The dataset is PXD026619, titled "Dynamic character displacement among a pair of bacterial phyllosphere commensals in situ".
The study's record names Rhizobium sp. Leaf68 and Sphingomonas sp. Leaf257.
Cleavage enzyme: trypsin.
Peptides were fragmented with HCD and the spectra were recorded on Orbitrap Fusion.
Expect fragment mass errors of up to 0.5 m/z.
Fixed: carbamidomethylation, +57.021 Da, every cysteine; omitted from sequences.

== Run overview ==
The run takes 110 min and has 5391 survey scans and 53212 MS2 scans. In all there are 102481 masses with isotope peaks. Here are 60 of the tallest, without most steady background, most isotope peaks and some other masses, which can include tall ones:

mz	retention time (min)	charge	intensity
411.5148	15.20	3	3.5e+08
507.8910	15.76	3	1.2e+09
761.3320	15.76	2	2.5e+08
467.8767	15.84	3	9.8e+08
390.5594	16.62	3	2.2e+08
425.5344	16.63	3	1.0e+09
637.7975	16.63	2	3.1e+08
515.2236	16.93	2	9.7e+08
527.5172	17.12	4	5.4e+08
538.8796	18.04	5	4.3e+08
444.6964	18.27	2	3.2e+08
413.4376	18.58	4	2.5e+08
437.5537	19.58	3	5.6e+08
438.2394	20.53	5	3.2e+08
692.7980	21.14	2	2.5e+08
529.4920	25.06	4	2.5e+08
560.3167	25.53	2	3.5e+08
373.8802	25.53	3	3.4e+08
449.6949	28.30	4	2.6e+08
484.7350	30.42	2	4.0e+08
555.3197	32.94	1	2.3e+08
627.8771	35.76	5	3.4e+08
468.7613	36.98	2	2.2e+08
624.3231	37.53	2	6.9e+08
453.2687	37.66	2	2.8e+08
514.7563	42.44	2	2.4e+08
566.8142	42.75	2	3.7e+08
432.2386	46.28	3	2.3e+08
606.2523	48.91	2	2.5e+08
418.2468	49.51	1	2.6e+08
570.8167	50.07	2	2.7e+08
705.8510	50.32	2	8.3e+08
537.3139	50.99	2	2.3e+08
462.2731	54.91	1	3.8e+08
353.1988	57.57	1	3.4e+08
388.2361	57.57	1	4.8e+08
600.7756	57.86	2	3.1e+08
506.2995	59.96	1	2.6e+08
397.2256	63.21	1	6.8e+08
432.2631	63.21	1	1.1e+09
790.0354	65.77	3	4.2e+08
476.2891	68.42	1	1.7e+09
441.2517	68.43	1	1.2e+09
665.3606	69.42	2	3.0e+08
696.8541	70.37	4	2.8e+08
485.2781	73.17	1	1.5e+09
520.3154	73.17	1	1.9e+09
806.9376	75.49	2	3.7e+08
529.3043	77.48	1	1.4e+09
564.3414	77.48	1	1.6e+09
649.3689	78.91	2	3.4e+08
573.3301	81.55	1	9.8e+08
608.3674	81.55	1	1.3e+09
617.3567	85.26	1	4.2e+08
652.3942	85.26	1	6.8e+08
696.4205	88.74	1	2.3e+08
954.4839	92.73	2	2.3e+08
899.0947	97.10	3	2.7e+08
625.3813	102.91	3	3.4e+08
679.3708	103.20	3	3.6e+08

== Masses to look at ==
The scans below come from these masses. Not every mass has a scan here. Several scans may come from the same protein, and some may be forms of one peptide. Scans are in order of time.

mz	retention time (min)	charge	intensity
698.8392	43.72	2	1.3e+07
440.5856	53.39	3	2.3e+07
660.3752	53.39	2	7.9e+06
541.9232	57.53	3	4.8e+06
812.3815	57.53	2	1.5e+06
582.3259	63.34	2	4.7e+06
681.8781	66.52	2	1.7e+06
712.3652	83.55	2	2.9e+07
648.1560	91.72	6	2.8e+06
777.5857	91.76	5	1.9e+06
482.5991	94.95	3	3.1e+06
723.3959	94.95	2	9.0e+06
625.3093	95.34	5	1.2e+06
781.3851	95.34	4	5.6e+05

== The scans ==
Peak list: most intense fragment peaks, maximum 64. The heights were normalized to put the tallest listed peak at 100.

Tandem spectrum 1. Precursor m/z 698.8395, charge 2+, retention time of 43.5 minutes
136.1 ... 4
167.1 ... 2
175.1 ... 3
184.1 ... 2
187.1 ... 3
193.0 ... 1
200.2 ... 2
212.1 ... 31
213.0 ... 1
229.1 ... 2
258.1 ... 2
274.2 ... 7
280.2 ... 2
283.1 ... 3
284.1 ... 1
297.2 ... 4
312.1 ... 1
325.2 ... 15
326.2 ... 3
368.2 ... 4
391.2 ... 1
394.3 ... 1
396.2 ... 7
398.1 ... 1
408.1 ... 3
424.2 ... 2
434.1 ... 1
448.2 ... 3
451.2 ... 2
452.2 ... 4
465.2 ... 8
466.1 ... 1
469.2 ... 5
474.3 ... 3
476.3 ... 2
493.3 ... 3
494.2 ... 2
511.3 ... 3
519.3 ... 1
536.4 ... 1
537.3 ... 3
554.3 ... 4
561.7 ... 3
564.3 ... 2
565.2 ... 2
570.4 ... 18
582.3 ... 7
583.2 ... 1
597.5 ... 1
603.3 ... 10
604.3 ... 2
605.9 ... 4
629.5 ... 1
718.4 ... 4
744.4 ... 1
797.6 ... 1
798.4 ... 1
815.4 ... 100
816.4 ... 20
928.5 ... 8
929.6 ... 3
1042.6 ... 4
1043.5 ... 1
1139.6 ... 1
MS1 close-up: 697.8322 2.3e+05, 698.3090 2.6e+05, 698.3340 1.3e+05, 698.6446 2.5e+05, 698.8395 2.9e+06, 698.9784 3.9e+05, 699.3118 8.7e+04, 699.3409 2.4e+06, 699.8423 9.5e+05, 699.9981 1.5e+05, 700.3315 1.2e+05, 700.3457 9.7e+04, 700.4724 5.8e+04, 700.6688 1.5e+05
Assigned peaks:
mz,ion
175.1,y(1) +R
274.2,y(2) +V
474.3,y(4) +AE
603.3,y(5) +E
718.4,y(6) +D
815.4,y(7) +P
408.1,y(7) 2+
928.5,y(8) +I
1042.6,y(9) +N
570.4,y(10) 2+ +P
605.9,y(11) 2+ +A
187.1,b(2) +AD
258.1,b(3) +A
469.2,b(5) +PN
582.3,b(6) +I
451.2,b(5)-H2O
452.2,b(5)-NH3
554.3,a(6)
583.2,b(6) 13C
604.3,y(5) 13C
816.4,y(7) 13C
929.6,y(8) 13C
1043.5,y(9) 13C
Candidate peptides:
1) ADAPNIPDEAEVR: secure, 99%
Protein: NAD(P)H-dependent oxidoreductase subunit E (HKX05_02215, A0A147J9Y1, Sphingomonas sanguinis)

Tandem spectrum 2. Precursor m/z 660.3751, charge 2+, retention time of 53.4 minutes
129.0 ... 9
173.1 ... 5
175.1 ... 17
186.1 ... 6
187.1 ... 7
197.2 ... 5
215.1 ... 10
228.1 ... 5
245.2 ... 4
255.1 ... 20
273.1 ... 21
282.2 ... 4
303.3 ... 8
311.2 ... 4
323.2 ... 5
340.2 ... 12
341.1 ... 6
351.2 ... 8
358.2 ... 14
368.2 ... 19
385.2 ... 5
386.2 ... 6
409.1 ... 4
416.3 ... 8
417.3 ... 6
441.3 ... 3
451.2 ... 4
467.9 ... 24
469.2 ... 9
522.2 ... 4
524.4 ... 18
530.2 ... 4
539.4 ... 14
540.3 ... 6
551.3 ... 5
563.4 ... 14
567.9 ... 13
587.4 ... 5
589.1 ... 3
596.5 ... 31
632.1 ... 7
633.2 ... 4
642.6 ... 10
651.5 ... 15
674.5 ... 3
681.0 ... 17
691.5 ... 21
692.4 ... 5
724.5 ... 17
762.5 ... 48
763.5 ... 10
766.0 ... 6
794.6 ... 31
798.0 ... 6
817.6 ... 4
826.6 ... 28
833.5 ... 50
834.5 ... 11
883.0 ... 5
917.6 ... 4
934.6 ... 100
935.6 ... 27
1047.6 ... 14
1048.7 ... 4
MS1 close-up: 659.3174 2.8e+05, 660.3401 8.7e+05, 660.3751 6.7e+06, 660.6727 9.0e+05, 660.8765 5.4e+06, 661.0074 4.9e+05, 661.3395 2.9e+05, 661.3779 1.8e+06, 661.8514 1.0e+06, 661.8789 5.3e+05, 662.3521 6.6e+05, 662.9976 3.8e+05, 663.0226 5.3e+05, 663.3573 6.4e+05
Assigned peaks:
mz,ion
175.1,y(1) +R
303.3,y(2) +K
416.3,y(3) +L
563.4,y(4) +F
691.5,y(5) +Q
762.5,y(6) +A
833.5,y(7) +A
934.6,y(8) +T
467.9,y(8) 2+
1047.6,y(9) +I
524.4,y(9) 2+
567.9,y(10) 2+ +S
596.5,y(11) 2+ +G
632.1,y(12) 2+ +A
129.0,b(2) +GA
186.1,b(3) +G
273.1,b(4) +S
386.2,b(5) +I
674.5,y(5)-NH3
917.6,y(8)-NH3
255.1,b(4)-H2O
368.2,b(5)-H2O
469.2,b(6)-H2O
245.2,a(4)
358.2,a(5)
651.5,parent-H2O 2+
692.4,y(5) 13C
763.5,y(6) 13C
834.5,y(7) 13C
935.6,y(8) 13C
1048.7,y(9) 13C
Candidate peptides:
1) GAGSITAAQFLKR: secure, 99%
Protein: Probable cytosol aminopeptidase (pepA, A0ABU5LL30, Sphingomonas sanguinis)

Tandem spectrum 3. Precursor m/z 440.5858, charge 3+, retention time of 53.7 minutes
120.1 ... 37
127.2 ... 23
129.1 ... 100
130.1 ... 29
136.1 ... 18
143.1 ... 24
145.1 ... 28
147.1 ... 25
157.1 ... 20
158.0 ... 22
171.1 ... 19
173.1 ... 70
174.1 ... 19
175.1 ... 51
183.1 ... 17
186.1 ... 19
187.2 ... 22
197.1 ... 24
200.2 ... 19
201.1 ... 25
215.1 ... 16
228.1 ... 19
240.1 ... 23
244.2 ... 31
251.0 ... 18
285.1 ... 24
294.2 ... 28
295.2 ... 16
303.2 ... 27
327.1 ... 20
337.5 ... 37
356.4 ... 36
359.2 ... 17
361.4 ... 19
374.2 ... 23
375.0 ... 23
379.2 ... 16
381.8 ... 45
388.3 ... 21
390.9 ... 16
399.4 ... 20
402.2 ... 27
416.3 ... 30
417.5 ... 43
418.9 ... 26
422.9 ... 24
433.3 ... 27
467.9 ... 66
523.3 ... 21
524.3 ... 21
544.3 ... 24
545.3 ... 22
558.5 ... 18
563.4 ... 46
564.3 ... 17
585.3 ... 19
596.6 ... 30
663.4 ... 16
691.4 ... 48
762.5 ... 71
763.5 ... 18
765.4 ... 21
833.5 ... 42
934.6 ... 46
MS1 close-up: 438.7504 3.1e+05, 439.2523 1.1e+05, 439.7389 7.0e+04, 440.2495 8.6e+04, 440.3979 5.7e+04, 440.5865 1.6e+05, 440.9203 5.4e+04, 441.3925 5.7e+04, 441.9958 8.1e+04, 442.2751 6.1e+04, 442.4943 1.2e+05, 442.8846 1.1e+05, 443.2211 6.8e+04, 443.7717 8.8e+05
Same neutral mass as scan 2, in a different charge state and at about the same time. The peaks in common include scan 2's y(3), y(4), y(5), y(6), y(7), y(8), y(8) 2+ and y(11) 2+.
Assigned peaks:
mz,ion
175.1,y(1) +R
303.2,y(2) +K
416.3,y(3) +L
563.4,y(4) +F
691.4,y(5) +Q
762.5,y(6) +A
381.8,y(6) 2+
833.5,y(7) +A
417.5,y(7) 2+
934.6,y(8) +T
467.9,y(8) 2+
596.6,y(11) 2+ +GSI
129.1,b(2) +GA
186.1,b(3) +G
244.2,b(6) 2+ +SIT
157.1,y(1)-H2O
158.0,a(3) or y(1)-NH3
379.2,b(9) 2+ or y(10) 3+
120.1,Imm-F
564.3,y(4) 13C
763.5,y(6) 13C
Candidate peptides:
1) GAGSITAAQFLKR: secure, 99%
Protein: Probable cytosol aminopeptidase (pepA, A0ABU5LL30, Sphingomonas sanguinis)

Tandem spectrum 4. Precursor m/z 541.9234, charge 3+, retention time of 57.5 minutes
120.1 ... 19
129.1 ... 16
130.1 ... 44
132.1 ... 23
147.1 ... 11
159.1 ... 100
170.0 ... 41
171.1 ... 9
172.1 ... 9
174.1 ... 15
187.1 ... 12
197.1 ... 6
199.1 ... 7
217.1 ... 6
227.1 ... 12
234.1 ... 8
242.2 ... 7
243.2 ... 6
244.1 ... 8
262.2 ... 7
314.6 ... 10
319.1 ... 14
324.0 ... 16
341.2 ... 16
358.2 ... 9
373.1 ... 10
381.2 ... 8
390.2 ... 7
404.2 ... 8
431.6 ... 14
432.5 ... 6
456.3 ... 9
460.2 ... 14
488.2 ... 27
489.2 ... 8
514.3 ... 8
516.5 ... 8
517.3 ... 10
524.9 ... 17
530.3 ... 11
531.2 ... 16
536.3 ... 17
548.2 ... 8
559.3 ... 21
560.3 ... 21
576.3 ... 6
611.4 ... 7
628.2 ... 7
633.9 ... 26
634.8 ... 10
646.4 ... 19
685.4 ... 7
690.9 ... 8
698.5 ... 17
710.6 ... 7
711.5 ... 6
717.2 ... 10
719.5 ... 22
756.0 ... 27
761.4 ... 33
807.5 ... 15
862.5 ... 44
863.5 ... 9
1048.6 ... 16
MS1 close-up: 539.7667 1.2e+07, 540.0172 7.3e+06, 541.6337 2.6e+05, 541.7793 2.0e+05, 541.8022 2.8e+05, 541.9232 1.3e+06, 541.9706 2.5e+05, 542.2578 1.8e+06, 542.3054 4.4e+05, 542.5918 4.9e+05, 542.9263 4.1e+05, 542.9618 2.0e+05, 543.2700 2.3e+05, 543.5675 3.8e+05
Assigned peaks:
mz,ion
147.1,y(1) +K
517.3,y(4) +NQK
646.4,y(5) +E
324.0,y(5) 2+
761.4,y(6) +D
381.2,y(6) 2+
862.5,y(7) +T
431.6,y(7) 2+
1048.6,y(8) +W
524.9,y(8) 2+
633.9,y(10) 2+ +FA
690.9,y(11) 2+ +N
719.5,y(12) 2+ +G
244.1,b(2) +WG
358.2,b(3) +N
576.3,b(5) +FA
611.4,b(10) 2+
129.1,y(1)-H2O
130.1,y(1)-NH3
628.2,y(5)-H2O
710.6,y(12)-H2O 2+
341.2,b(3)-NH3
488.2,b(4)-NH3
559.3,b(5)-NH3
548.2,a(5)
536.3,parent-H2O 3+
120.1,Imm-F
159.1,Imm-W
489.2,b(4)-NH3 13C
Candidate peptides:
1) WGNFAWTDENQKK: secure, 99%
Protein: NAD(P)H-dependent oxidoreductase subunit E (HKX05_02215, A0A147J9Y1, Sphingomonas sanguinis)

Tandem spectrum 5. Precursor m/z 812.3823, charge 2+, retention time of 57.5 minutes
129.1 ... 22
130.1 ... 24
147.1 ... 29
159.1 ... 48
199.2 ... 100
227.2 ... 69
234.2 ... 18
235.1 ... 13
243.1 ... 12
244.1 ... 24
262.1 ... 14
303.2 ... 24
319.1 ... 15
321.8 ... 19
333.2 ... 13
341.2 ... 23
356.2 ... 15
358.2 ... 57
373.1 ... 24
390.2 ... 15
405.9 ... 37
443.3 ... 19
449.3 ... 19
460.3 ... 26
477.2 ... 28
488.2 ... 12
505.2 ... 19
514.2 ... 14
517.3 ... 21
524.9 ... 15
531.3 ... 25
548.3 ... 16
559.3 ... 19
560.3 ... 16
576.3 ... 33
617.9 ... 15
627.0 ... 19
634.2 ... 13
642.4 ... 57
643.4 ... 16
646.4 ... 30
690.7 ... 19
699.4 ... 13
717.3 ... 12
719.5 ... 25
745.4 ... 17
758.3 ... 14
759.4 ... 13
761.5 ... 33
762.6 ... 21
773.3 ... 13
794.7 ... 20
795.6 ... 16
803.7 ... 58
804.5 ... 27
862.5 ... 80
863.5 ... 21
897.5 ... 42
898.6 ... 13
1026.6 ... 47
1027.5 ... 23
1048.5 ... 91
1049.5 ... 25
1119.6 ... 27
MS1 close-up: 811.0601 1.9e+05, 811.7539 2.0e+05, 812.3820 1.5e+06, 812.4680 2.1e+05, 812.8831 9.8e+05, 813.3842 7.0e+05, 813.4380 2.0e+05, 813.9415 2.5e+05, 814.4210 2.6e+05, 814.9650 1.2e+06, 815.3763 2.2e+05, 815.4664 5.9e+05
Same neutral mass as scan 4, at another charge and at about the same time. The peaks in common include scan 4's y(1), y(4), y(5), y(6), y(7), y(8), y(8) 2+ and y(12) 2+.
Assigned peaks:
mz,ion
147.1,y(1) +K
517.3,y(4) +NQK
646.4,y(5) +E
761.5,y(6) +D
862.5,y(7) +T
1048.5,y(8) +W
524.9,y(8) 2+
1119.6,y(9) +A
719.5,y(12) 2+ +GNF
244.1,b(2) +WG
358.2,b(3) +N
505.2,b(4) +F
576.3,b(5) +A
129.1,y(1)-H2O
341.2,b(3)-NH3
488.2,b(4)-NH3
559.3,b(5)-NH3
745.4,b(6)-NH3
477.2,a(4)
548.3,a(5)
803.7,parent-H2O 2+
1049.5,y(8) 13C
Candidate peptides:
1) WGNFAWTDENQKK: secure, 99%
Protein: NAD(P)H-dependent oxidoreductase subunit E (HKX05_02215, A0A147J9Y1, Sphingomonas sanguinis)

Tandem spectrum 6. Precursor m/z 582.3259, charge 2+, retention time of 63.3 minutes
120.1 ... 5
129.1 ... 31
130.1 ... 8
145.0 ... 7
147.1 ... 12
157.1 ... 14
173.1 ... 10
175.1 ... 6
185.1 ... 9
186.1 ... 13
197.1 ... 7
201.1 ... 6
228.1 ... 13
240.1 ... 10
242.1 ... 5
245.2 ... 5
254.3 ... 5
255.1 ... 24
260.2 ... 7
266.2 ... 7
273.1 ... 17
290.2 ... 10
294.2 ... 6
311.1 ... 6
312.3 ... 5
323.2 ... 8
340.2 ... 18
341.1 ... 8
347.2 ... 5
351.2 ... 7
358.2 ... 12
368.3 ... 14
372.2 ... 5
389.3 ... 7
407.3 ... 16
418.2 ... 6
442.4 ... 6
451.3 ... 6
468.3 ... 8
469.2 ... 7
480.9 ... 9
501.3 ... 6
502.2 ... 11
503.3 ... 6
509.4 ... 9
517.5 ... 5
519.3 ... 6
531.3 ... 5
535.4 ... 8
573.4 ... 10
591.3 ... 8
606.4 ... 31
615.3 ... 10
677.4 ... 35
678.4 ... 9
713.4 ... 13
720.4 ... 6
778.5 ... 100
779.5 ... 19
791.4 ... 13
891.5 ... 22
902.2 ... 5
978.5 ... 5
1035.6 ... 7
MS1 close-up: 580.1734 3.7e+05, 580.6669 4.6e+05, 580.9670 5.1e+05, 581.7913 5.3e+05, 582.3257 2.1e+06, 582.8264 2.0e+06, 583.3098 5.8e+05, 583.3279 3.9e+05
Against scan 3, the neutral mass is about 156.10 Da lighter. Recurring here: scan 3's b(3). Moved by the same mass: scan 3's y(2) to 147.1 (y(1) here), y(3) to 260.2 (y(2) here), y(4) to 407.3 (y(3) here), y(5) to 535.4 (y(4) here), y(6) to 606.4 (y(5) here).
Assigned peaks:
mz,ion
147.1,y(1) +K
260.2,y(2) +L
407.3,y(3) +F
535.4,y(4) +Q
606.4,y(5) +A
677.4,y(6) +A
778.5,y(7) +T
891.5,y(8) +I
978.5,y(9) +S
1035.6,y(10) +G
186.1,b(3) +GAG
273.1,b(4) +S
242.1,y(2)-H2O
389.3,y(3)-H2O
480.9,y(9)-H2O 2+
255.1,b(4)-H2O
368.3,b(5)-H2O
245.2,a(4)
358.2,a(5)
129.1,b(2) or y(1)-H2O
573.4,parent-H2O 2+
120.1,Imm-F
678.4,y(6) 13C
779.5,y(7) 13C
Candidate peptides:
1) GAGSITAAQFLK: secure, 99%
Protein: Probable cytosol aminopeptidase (pepA, A0ABU5LL30, Sphingomonas sanguinis)

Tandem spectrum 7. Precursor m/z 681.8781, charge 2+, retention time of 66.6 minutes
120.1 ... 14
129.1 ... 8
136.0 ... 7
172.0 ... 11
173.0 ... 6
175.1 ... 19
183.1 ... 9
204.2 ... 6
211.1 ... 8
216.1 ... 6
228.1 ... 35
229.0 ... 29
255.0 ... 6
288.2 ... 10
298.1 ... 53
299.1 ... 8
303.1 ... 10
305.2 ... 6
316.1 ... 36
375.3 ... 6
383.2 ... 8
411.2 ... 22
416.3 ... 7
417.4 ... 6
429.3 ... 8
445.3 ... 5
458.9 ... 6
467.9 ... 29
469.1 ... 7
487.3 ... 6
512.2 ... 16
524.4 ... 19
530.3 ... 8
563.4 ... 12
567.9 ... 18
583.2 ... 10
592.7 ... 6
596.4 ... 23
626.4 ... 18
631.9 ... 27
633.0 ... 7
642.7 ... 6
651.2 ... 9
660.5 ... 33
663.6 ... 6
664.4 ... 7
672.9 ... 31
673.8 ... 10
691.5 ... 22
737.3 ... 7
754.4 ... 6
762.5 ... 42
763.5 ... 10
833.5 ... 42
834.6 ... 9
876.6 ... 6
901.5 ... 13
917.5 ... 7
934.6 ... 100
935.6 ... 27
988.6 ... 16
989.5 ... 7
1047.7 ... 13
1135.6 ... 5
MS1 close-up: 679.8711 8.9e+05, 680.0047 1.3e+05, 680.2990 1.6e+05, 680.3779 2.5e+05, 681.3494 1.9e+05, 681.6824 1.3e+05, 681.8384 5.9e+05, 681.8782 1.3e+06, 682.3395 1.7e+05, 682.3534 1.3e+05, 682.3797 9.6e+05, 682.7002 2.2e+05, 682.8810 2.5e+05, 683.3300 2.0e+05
Compared with scan 2, the neutral mass is about 43.01 Da heavier. Recurring here: scan 2's y(7), y(8), y(8) 2+, y(9), y(9) 2+, y(10) 2+, y(11) 2+ and y(12) 2+. Moved by the same mass: scan 2's b(2) to 172.0, b(4) to 316.1, b(5) to 429.3.
Assigned peaks:
mz,ion
175.1,y(1) +R
303.1,y(2) +K
416.3,y(3) +L
563.4,y(4) +F
691.5,y(5) +Q
762.5,y(6) +A
833.5,y(7) +A
934.6,y(8) +T
467.9,y(8) 2+
1047.7,y(9) +I
524.4,y(9) 2+
567.9,y(10) 2+ +S
596.4,y(11) 2+ +G
631.9,y(12) 2+ +A
172.0,b(2) +(+43.01)-GA
316.1,b(4) +GS
429.3,b(5) +I
530.3,b(6) +T
917.5,y(8)-NH3
211.1,b(3)-H2O
298.1,b(4)-H2O
411.2,b(5)-H2O
512.2,b(6)-H2O
583.2,b(7)-H2O
288.2,a(4)
672.9,parent-H2O 2+
120.1,Imm-F
763.5,y(6) 13C
834.6,y(7) 13C
935.6,y(8) 13C
Candidate peptides:
1) (+43.01)-GAGSITAAQFLKR: probable, 90%
Protein: Probable cytosol aminopeptidase (pepA, A0ABU5LL30, Sphingomonas sanguinis)

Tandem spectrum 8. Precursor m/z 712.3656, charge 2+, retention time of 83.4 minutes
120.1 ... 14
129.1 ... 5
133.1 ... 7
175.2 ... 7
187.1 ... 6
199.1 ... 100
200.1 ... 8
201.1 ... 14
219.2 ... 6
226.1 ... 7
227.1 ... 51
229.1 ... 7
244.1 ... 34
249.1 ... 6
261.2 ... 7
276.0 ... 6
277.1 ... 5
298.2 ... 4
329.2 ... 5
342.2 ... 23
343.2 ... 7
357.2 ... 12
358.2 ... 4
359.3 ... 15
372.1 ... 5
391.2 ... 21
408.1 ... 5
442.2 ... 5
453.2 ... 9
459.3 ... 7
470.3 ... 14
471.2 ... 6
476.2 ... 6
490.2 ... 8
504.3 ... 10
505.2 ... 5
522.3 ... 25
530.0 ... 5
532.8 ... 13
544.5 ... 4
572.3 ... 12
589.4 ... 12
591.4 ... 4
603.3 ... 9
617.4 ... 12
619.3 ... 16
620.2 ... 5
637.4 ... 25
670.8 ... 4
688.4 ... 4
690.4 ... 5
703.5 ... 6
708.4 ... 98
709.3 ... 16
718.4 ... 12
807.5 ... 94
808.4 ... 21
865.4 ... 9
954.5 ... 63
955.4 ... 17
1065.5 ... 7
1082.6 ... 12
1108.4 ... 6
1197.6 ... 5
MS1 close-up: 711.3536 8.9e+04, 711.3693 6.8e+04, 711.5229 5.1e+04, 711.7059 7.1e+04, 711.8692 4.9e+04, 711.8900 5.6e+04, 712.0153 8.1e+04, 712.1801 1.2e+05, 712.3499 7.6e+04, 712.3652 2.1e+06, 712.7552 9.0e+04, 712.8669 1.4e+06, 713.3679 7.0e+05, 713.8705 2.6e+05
Assigned peaks:
mz,ion
219.2,y(2) +EA
522.3,y(4) +RF
637.4,y(5) +D
708.4,y(6) +A
807.5,y(7) +V
954.5,y(8) +F
1082.6,y(9) +Q
1197.6,y(10) +D
227.1,b(2) +LL
342.2,b(3) +D
470.3,b(4) +Q
617.4,b(5) +F
603.3,b(10) 2+
201.1,y(2)-H2O
504.3,y(4)-H2O
619.3,y(5)-H2O
690.4,y(6)-H2O
1065.5,y(9)-NH3
532.8,y(9)-H2O 2+
453.2,b(4)-NH3
199.1,a(2)
589.4,a(5)
703.5,parent-H2O 2+
120.1,Imm-F
471.2,b(4) 13C
709.3,y(6) 13C
808.4,y(7) 13C
955.4,y(8) 13C
Candidate peptides:
1) LLDQFVADRFEA: secure, 99%
Protein: Probable cytosol aminopeptidase (pepA, A0ABU5LL30, Sphingomonas sanguinis)

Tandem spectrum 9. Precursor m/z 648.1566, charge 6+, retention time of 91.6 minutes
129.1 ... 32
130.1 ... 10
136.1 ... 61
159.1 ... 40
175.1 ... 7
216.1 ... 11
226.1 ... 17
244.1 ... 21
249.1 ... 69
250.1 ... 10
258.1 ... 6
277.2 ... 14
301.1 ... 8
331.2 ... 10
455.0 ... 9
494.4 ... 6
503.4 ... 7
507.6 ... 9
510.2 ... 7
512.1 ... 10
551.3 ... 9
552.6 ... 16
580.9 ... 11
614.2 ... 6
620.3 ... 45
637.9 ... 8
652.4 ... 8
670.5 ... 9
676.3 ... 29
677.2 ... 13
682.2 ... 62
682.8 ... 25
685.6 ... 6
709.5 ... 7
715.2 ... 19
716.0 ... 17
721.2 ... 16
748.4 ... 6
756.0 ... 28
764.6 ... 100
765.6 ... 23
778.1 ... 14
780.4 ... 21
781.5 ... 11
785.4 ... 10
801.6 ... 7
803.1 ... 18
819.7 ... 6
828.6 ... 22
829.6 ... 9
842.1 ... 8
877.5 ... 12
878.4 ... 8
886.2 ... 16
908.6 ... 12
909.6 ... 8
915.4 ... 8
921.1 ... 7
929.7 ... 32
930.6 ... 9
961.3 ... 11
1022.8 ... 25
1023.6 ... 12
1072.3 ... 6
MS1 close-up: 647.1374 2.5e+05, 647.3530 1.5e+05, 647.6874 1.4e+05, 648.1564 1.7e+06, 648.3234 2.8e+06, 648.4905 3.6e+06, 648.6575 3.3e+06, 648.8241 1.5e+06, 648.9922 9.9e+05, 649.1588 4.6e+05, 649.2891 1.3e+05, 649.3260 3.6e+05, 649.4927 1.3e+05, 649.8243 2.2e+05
Assigned peaks:
mz,ion
175.1,y(1) +R
331.2,y(3) +GV
494.4,y(4) +Y
551.3,y(5) +G
652.4,y(6) +T
780.4,y(8) +GA
908.6,y(9) +K
455.0,y(9) 2+
580.9,y(11) 2+ +HD
637.9,y(12) 2+ +N
764.6,y(15) 2+ +PGV
828.6,y(16) 2+ +K
886.2,y(17) 2+ +D
929.7,y(18) 2+ +S
620.3,y(18) 3+
1022.8,y(19) 2+ +W
682.2,y(19) 3+
1072.3,y(20) 2+ +V
715.2,y(20) 3+
801.6,y(23) 3+ +AGM
277.2,b(2) +YI
676.3,b(6)
685.6,b(12) 2+
249.1,a(2)
915.4,b(8)-H2O or y(26) 3+
136.1,Imm-Y
159.1,Imm-W
677.2,b(6) 13C
781.5,y(8) 13C
909.6,y(9) 13C
Candidate peptides:
1) YINEGVAWAHLDIAGMVWSDKPGVNHDKGATGYGVR: secure, 99%
Protein: Probable cytosol aminopeptidase (pepA, A0ABU5LL30, Sphingomonas sanguinis)

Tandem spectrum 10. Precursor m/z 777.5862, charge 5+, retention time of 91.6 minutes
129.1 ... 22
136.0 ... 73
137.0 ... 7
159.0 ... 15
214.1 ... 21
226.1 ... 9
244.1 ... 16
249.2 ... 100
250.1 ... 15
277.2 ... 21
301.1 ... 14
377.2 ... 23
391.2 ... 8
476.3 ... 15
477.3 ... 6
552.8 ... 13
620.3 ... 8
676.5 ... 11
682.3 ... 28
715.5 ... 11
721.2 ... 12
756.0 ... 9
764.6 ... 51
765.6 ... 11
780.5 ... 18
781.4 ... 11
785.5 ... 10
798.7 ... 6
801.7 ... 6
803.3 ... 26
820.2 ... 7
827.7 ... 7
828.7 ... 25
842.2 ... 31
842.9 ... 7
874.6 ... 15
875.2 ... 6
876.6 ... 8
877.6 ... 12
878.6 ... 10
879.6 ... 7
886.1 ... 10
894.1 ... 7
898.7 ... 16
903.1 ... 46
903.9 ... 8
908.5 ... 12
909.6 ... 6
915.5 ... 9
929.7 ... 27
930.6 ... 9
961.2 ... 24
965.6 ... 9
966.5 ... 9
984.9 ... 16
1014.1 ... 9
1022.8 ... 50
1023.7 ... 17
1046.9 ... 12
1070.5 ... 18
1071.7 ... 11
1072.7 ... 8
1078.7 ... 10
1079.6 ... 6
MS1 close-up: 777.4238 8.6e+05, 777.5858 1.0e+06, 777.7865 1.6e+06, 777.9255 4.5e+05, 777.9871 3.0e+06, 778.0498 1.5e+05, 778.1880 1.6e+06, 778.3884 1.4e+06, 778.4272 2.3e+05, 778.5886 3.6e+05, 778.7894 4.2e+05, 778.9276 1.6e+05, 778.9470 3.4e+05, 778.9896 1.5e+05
Same neutral mass as scan 9, at another charge and at about the same time. The peaks in common include scan 9's y(15) 2+, y(16) 2+, y(17) 2+, y(18) 2+, y(18) 3+, y(19) 2+, y(19) 3+ and y(23) 3+.
Assigned peaks:
mz,ion
780.5,y(8)
908.5,y(9) +K
764.6,y(15) 2+
828.7,y(16) 2+ +K
886.1,y(17) 2+ +D
929.7,y(18) 2+ +S
620.3,y(18) 3+
1022.8,y(19) 2+ +W
682.3,y(19) 3+
801.7,y(23) 3+
961.2,y(27) 3+
984.9,y(28) 3+ +A
1046.9,y(29) 3+ +W
1070.5,y(30) 3+ +A
277.2,b(2) +YI
391.2,b(3) +N
476.3,y(4)-H2O
249.2,a(2)
915.5,b(8)-H2O or y(26) 3+
136.0,Imm-Y
159.0,Imm-W
781.4,y(8) 13C
909.6,y(9) 13C
Candidate peptides:
1) YINEGVAWAHLDIAGMVWSDKPGVNHDKGATGYGVR: secure, 99%
Protein: Probable cytosol aminopeptidase (pepA, A0ABU5LL30, Sphingomonas sanguinis)

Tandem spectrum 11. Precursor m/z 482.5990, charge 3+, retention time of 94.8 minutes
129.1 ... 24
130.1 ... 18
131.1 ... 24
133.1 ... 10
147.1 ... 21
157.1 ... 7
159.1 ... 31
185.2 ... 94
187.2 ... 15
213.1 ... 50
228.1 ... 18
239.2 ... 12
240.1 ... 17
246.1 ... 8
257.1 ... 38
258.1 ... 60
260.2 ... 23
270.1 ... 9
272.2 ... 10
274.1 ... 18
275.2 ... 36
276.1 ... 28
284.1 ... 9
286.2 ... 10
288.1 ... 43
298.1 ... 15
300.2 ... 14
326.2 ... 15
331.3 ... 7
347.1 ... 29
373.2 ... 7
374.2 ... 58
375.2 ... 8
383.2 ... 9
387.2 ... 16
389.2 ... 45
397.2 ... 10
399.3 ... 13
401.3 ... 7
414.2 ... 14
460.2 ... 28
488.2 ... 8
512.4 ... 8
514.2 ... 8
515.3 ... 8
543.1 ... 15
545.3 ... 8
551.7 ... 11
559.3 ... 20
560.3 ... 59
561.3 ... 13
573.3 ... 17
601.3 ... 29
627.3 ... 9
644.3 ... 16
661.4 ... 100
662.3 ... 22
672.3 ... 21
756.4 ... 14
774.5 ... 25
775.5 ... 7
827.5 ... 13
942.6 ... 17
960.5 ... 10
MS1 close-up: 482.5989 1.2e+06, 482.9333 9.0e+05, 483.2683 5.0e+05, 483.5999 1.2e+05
Assigned peaks:
mz,ion
147.1,y(1) +K
275.2,y(2) +Q
374.2,y(3) +V
560.3,y(4) +W
661.4,y(5) +T
331.3,y(5) 2+
774.5,y(6) +L
960.5,y(8) +DA
213.1,b(2) +LV
326.2,b(3) +L
601.3,b(5) +CD
672.3,b(6) +A
129.1,y(1)-H2O
257.1,y(2)-H2O
258.1,y(2)-NH3
827.5,y(7)-H2O
185.2,a(2)
573.3,a(5)
159.1,Imm-W
375.2,y(3) 13C
561.3,y(4) 13C
662.3,y(5) 13C
775.5,y(6) 13C
Candidate peptides:
1) LVLCDALTWVQK: secure, 99%
Protein: Probable cytosol aminopeptidase (pepA, A0ABU5LL30, Sphingomonas sanguinis)

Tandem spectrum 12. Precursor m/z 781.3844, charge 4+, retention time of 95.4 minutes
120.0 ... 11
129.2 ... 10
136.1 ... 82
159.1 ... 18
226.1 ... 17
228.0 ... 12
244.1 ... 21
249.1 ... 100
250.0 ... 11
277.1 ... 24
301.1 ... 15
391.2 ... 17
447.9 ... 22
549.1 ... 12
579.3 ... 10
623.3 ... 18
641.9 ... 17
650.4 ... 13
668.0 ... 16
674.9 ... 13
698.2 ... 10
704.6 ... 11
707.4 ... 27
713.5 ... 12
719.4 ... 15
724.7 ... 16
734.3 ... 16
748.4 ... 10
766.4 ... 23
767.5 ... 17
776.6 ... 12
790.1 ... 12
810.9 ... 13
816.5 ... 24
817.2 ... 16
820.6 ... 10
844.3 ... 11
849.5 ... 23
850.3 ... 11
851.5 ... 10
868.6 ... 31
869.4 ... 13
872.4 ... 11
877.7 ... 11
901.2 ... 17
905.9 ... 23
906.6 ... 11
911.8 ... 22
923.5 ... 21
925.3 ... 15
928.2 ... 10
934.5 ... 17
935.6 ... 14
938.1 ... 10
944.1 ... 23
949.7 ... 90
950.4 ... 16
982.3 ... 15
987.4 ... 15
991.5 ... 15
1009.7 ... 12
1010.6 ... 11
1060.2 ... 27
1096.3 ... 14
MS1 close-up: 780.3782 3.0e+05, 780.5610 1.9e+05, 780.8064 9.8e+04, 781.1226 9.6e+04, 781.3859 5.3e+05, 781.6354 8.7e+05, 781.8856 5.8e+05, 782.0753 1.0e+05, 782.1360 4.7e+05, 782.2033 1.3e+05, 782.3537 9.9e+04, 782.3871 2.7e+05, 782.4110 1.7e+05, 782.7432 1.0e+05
Compared with scan 10, the neutral mass is about 761.39 Da lighter. Shared peaks include that scan's b(2) and b(3). Moved by the same mass, divided by the ion's charge: scan 10's y(16) 2+ to 447.9 (y(8) 2+ here), y(19) 2+ to 641.9 (y(11) 2+ here).
Assigned peaks:
mz,ion
766.4,y(7)
447.9,y(8) 2+ +K
1009.7,y(9) +D
641.9,y(11) 2+ +WS
877.7,y(16) 2+
1060.2,y(19) 2+ +HLD
949.7,y(26) 3+
277.1,b(2) +YI
391.2,b(3) +N
129.2,y(1)-H2O
249.1,a(2)
868.6,y(24) 3+ or y(16)-H2O 2+
987.4,b(9)-NH3 or y(27) 3+
991.5,y(18) 2+ or y(9)-H2O
136.1,Imm-Y
159.1,Imm-W
Candidate peptides:
1) YINEGVAWAHLDIAGMVWSDKPGVNHDK: secure, 98%
Protein: Probable cytosol aminopeptidase (pepA, A0ABU5LL30, Sphingomonas sanguinis)

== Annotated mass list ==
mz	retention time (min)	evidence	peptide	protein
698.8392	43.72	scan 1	ADAPNIPDEAEVR	NAD(P)H-dependent oxidoreductase subunit E (A0A147J9Y1)
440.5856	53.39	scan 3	GAGSITAAQFLKR	pepA
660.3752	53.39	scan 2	GAGSITAAQFLKR	pepA
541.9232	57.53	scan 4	WGNFAWTDENQKK	NAD(P)H-dependent oxidoreductase subunit E (A0A147J9Y1)
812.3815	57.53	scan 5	WGNFAWTDENQKK	NAD(P)H-dependent oxidoreductase subunit E (A0A147J9Y1)
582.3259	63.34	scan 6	GAGSITAAQFLK	pepA
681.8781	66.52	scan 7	(+43.01)-GAGSITAAQFLKR	pepA
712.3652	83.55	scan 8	LLDQFVADRFEA	pepA
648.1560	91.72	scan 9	YINEGVAWAHLDIAGMVWSDKPGVNHDKGATGYGVR	pepA
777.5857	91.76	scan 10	YINEGVAWAHLDIAGMVWSDKPGVNHDKGATGYGVR	pepA
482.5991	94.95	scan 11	LVLCDALTWVQK	pepA
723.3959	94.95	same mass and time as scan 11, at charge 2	LVLCDALTWVQK	pepA
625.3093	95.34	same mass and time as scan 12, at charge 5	YINEGVAWAHLDIAGMVWSDKPGVNHDK	pepA
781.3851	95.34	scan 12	YINEGVAWAHLDIAGMVWSDKPGVNHDK	pepA

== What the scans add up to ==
- Scans 1, 4 and 5: 2 peptides of NAD(P)H-dependent oxidoreductase subunit E (HKX05_02215, A0A147J9Y1, Sphingomonas sanguinis). These scans cover residues 2-14 and 17-29 of its 224 residues.
- Scans 2, 3, 6, 7, 8, 9, 10, 11 and 12: 6 peptides of Probable cytosol aminopeptidase (pepA, A0ABU5LL30, Sphingomonas sanguinis). These scans cover residues 340-351 and 428-488 of its 488 residues.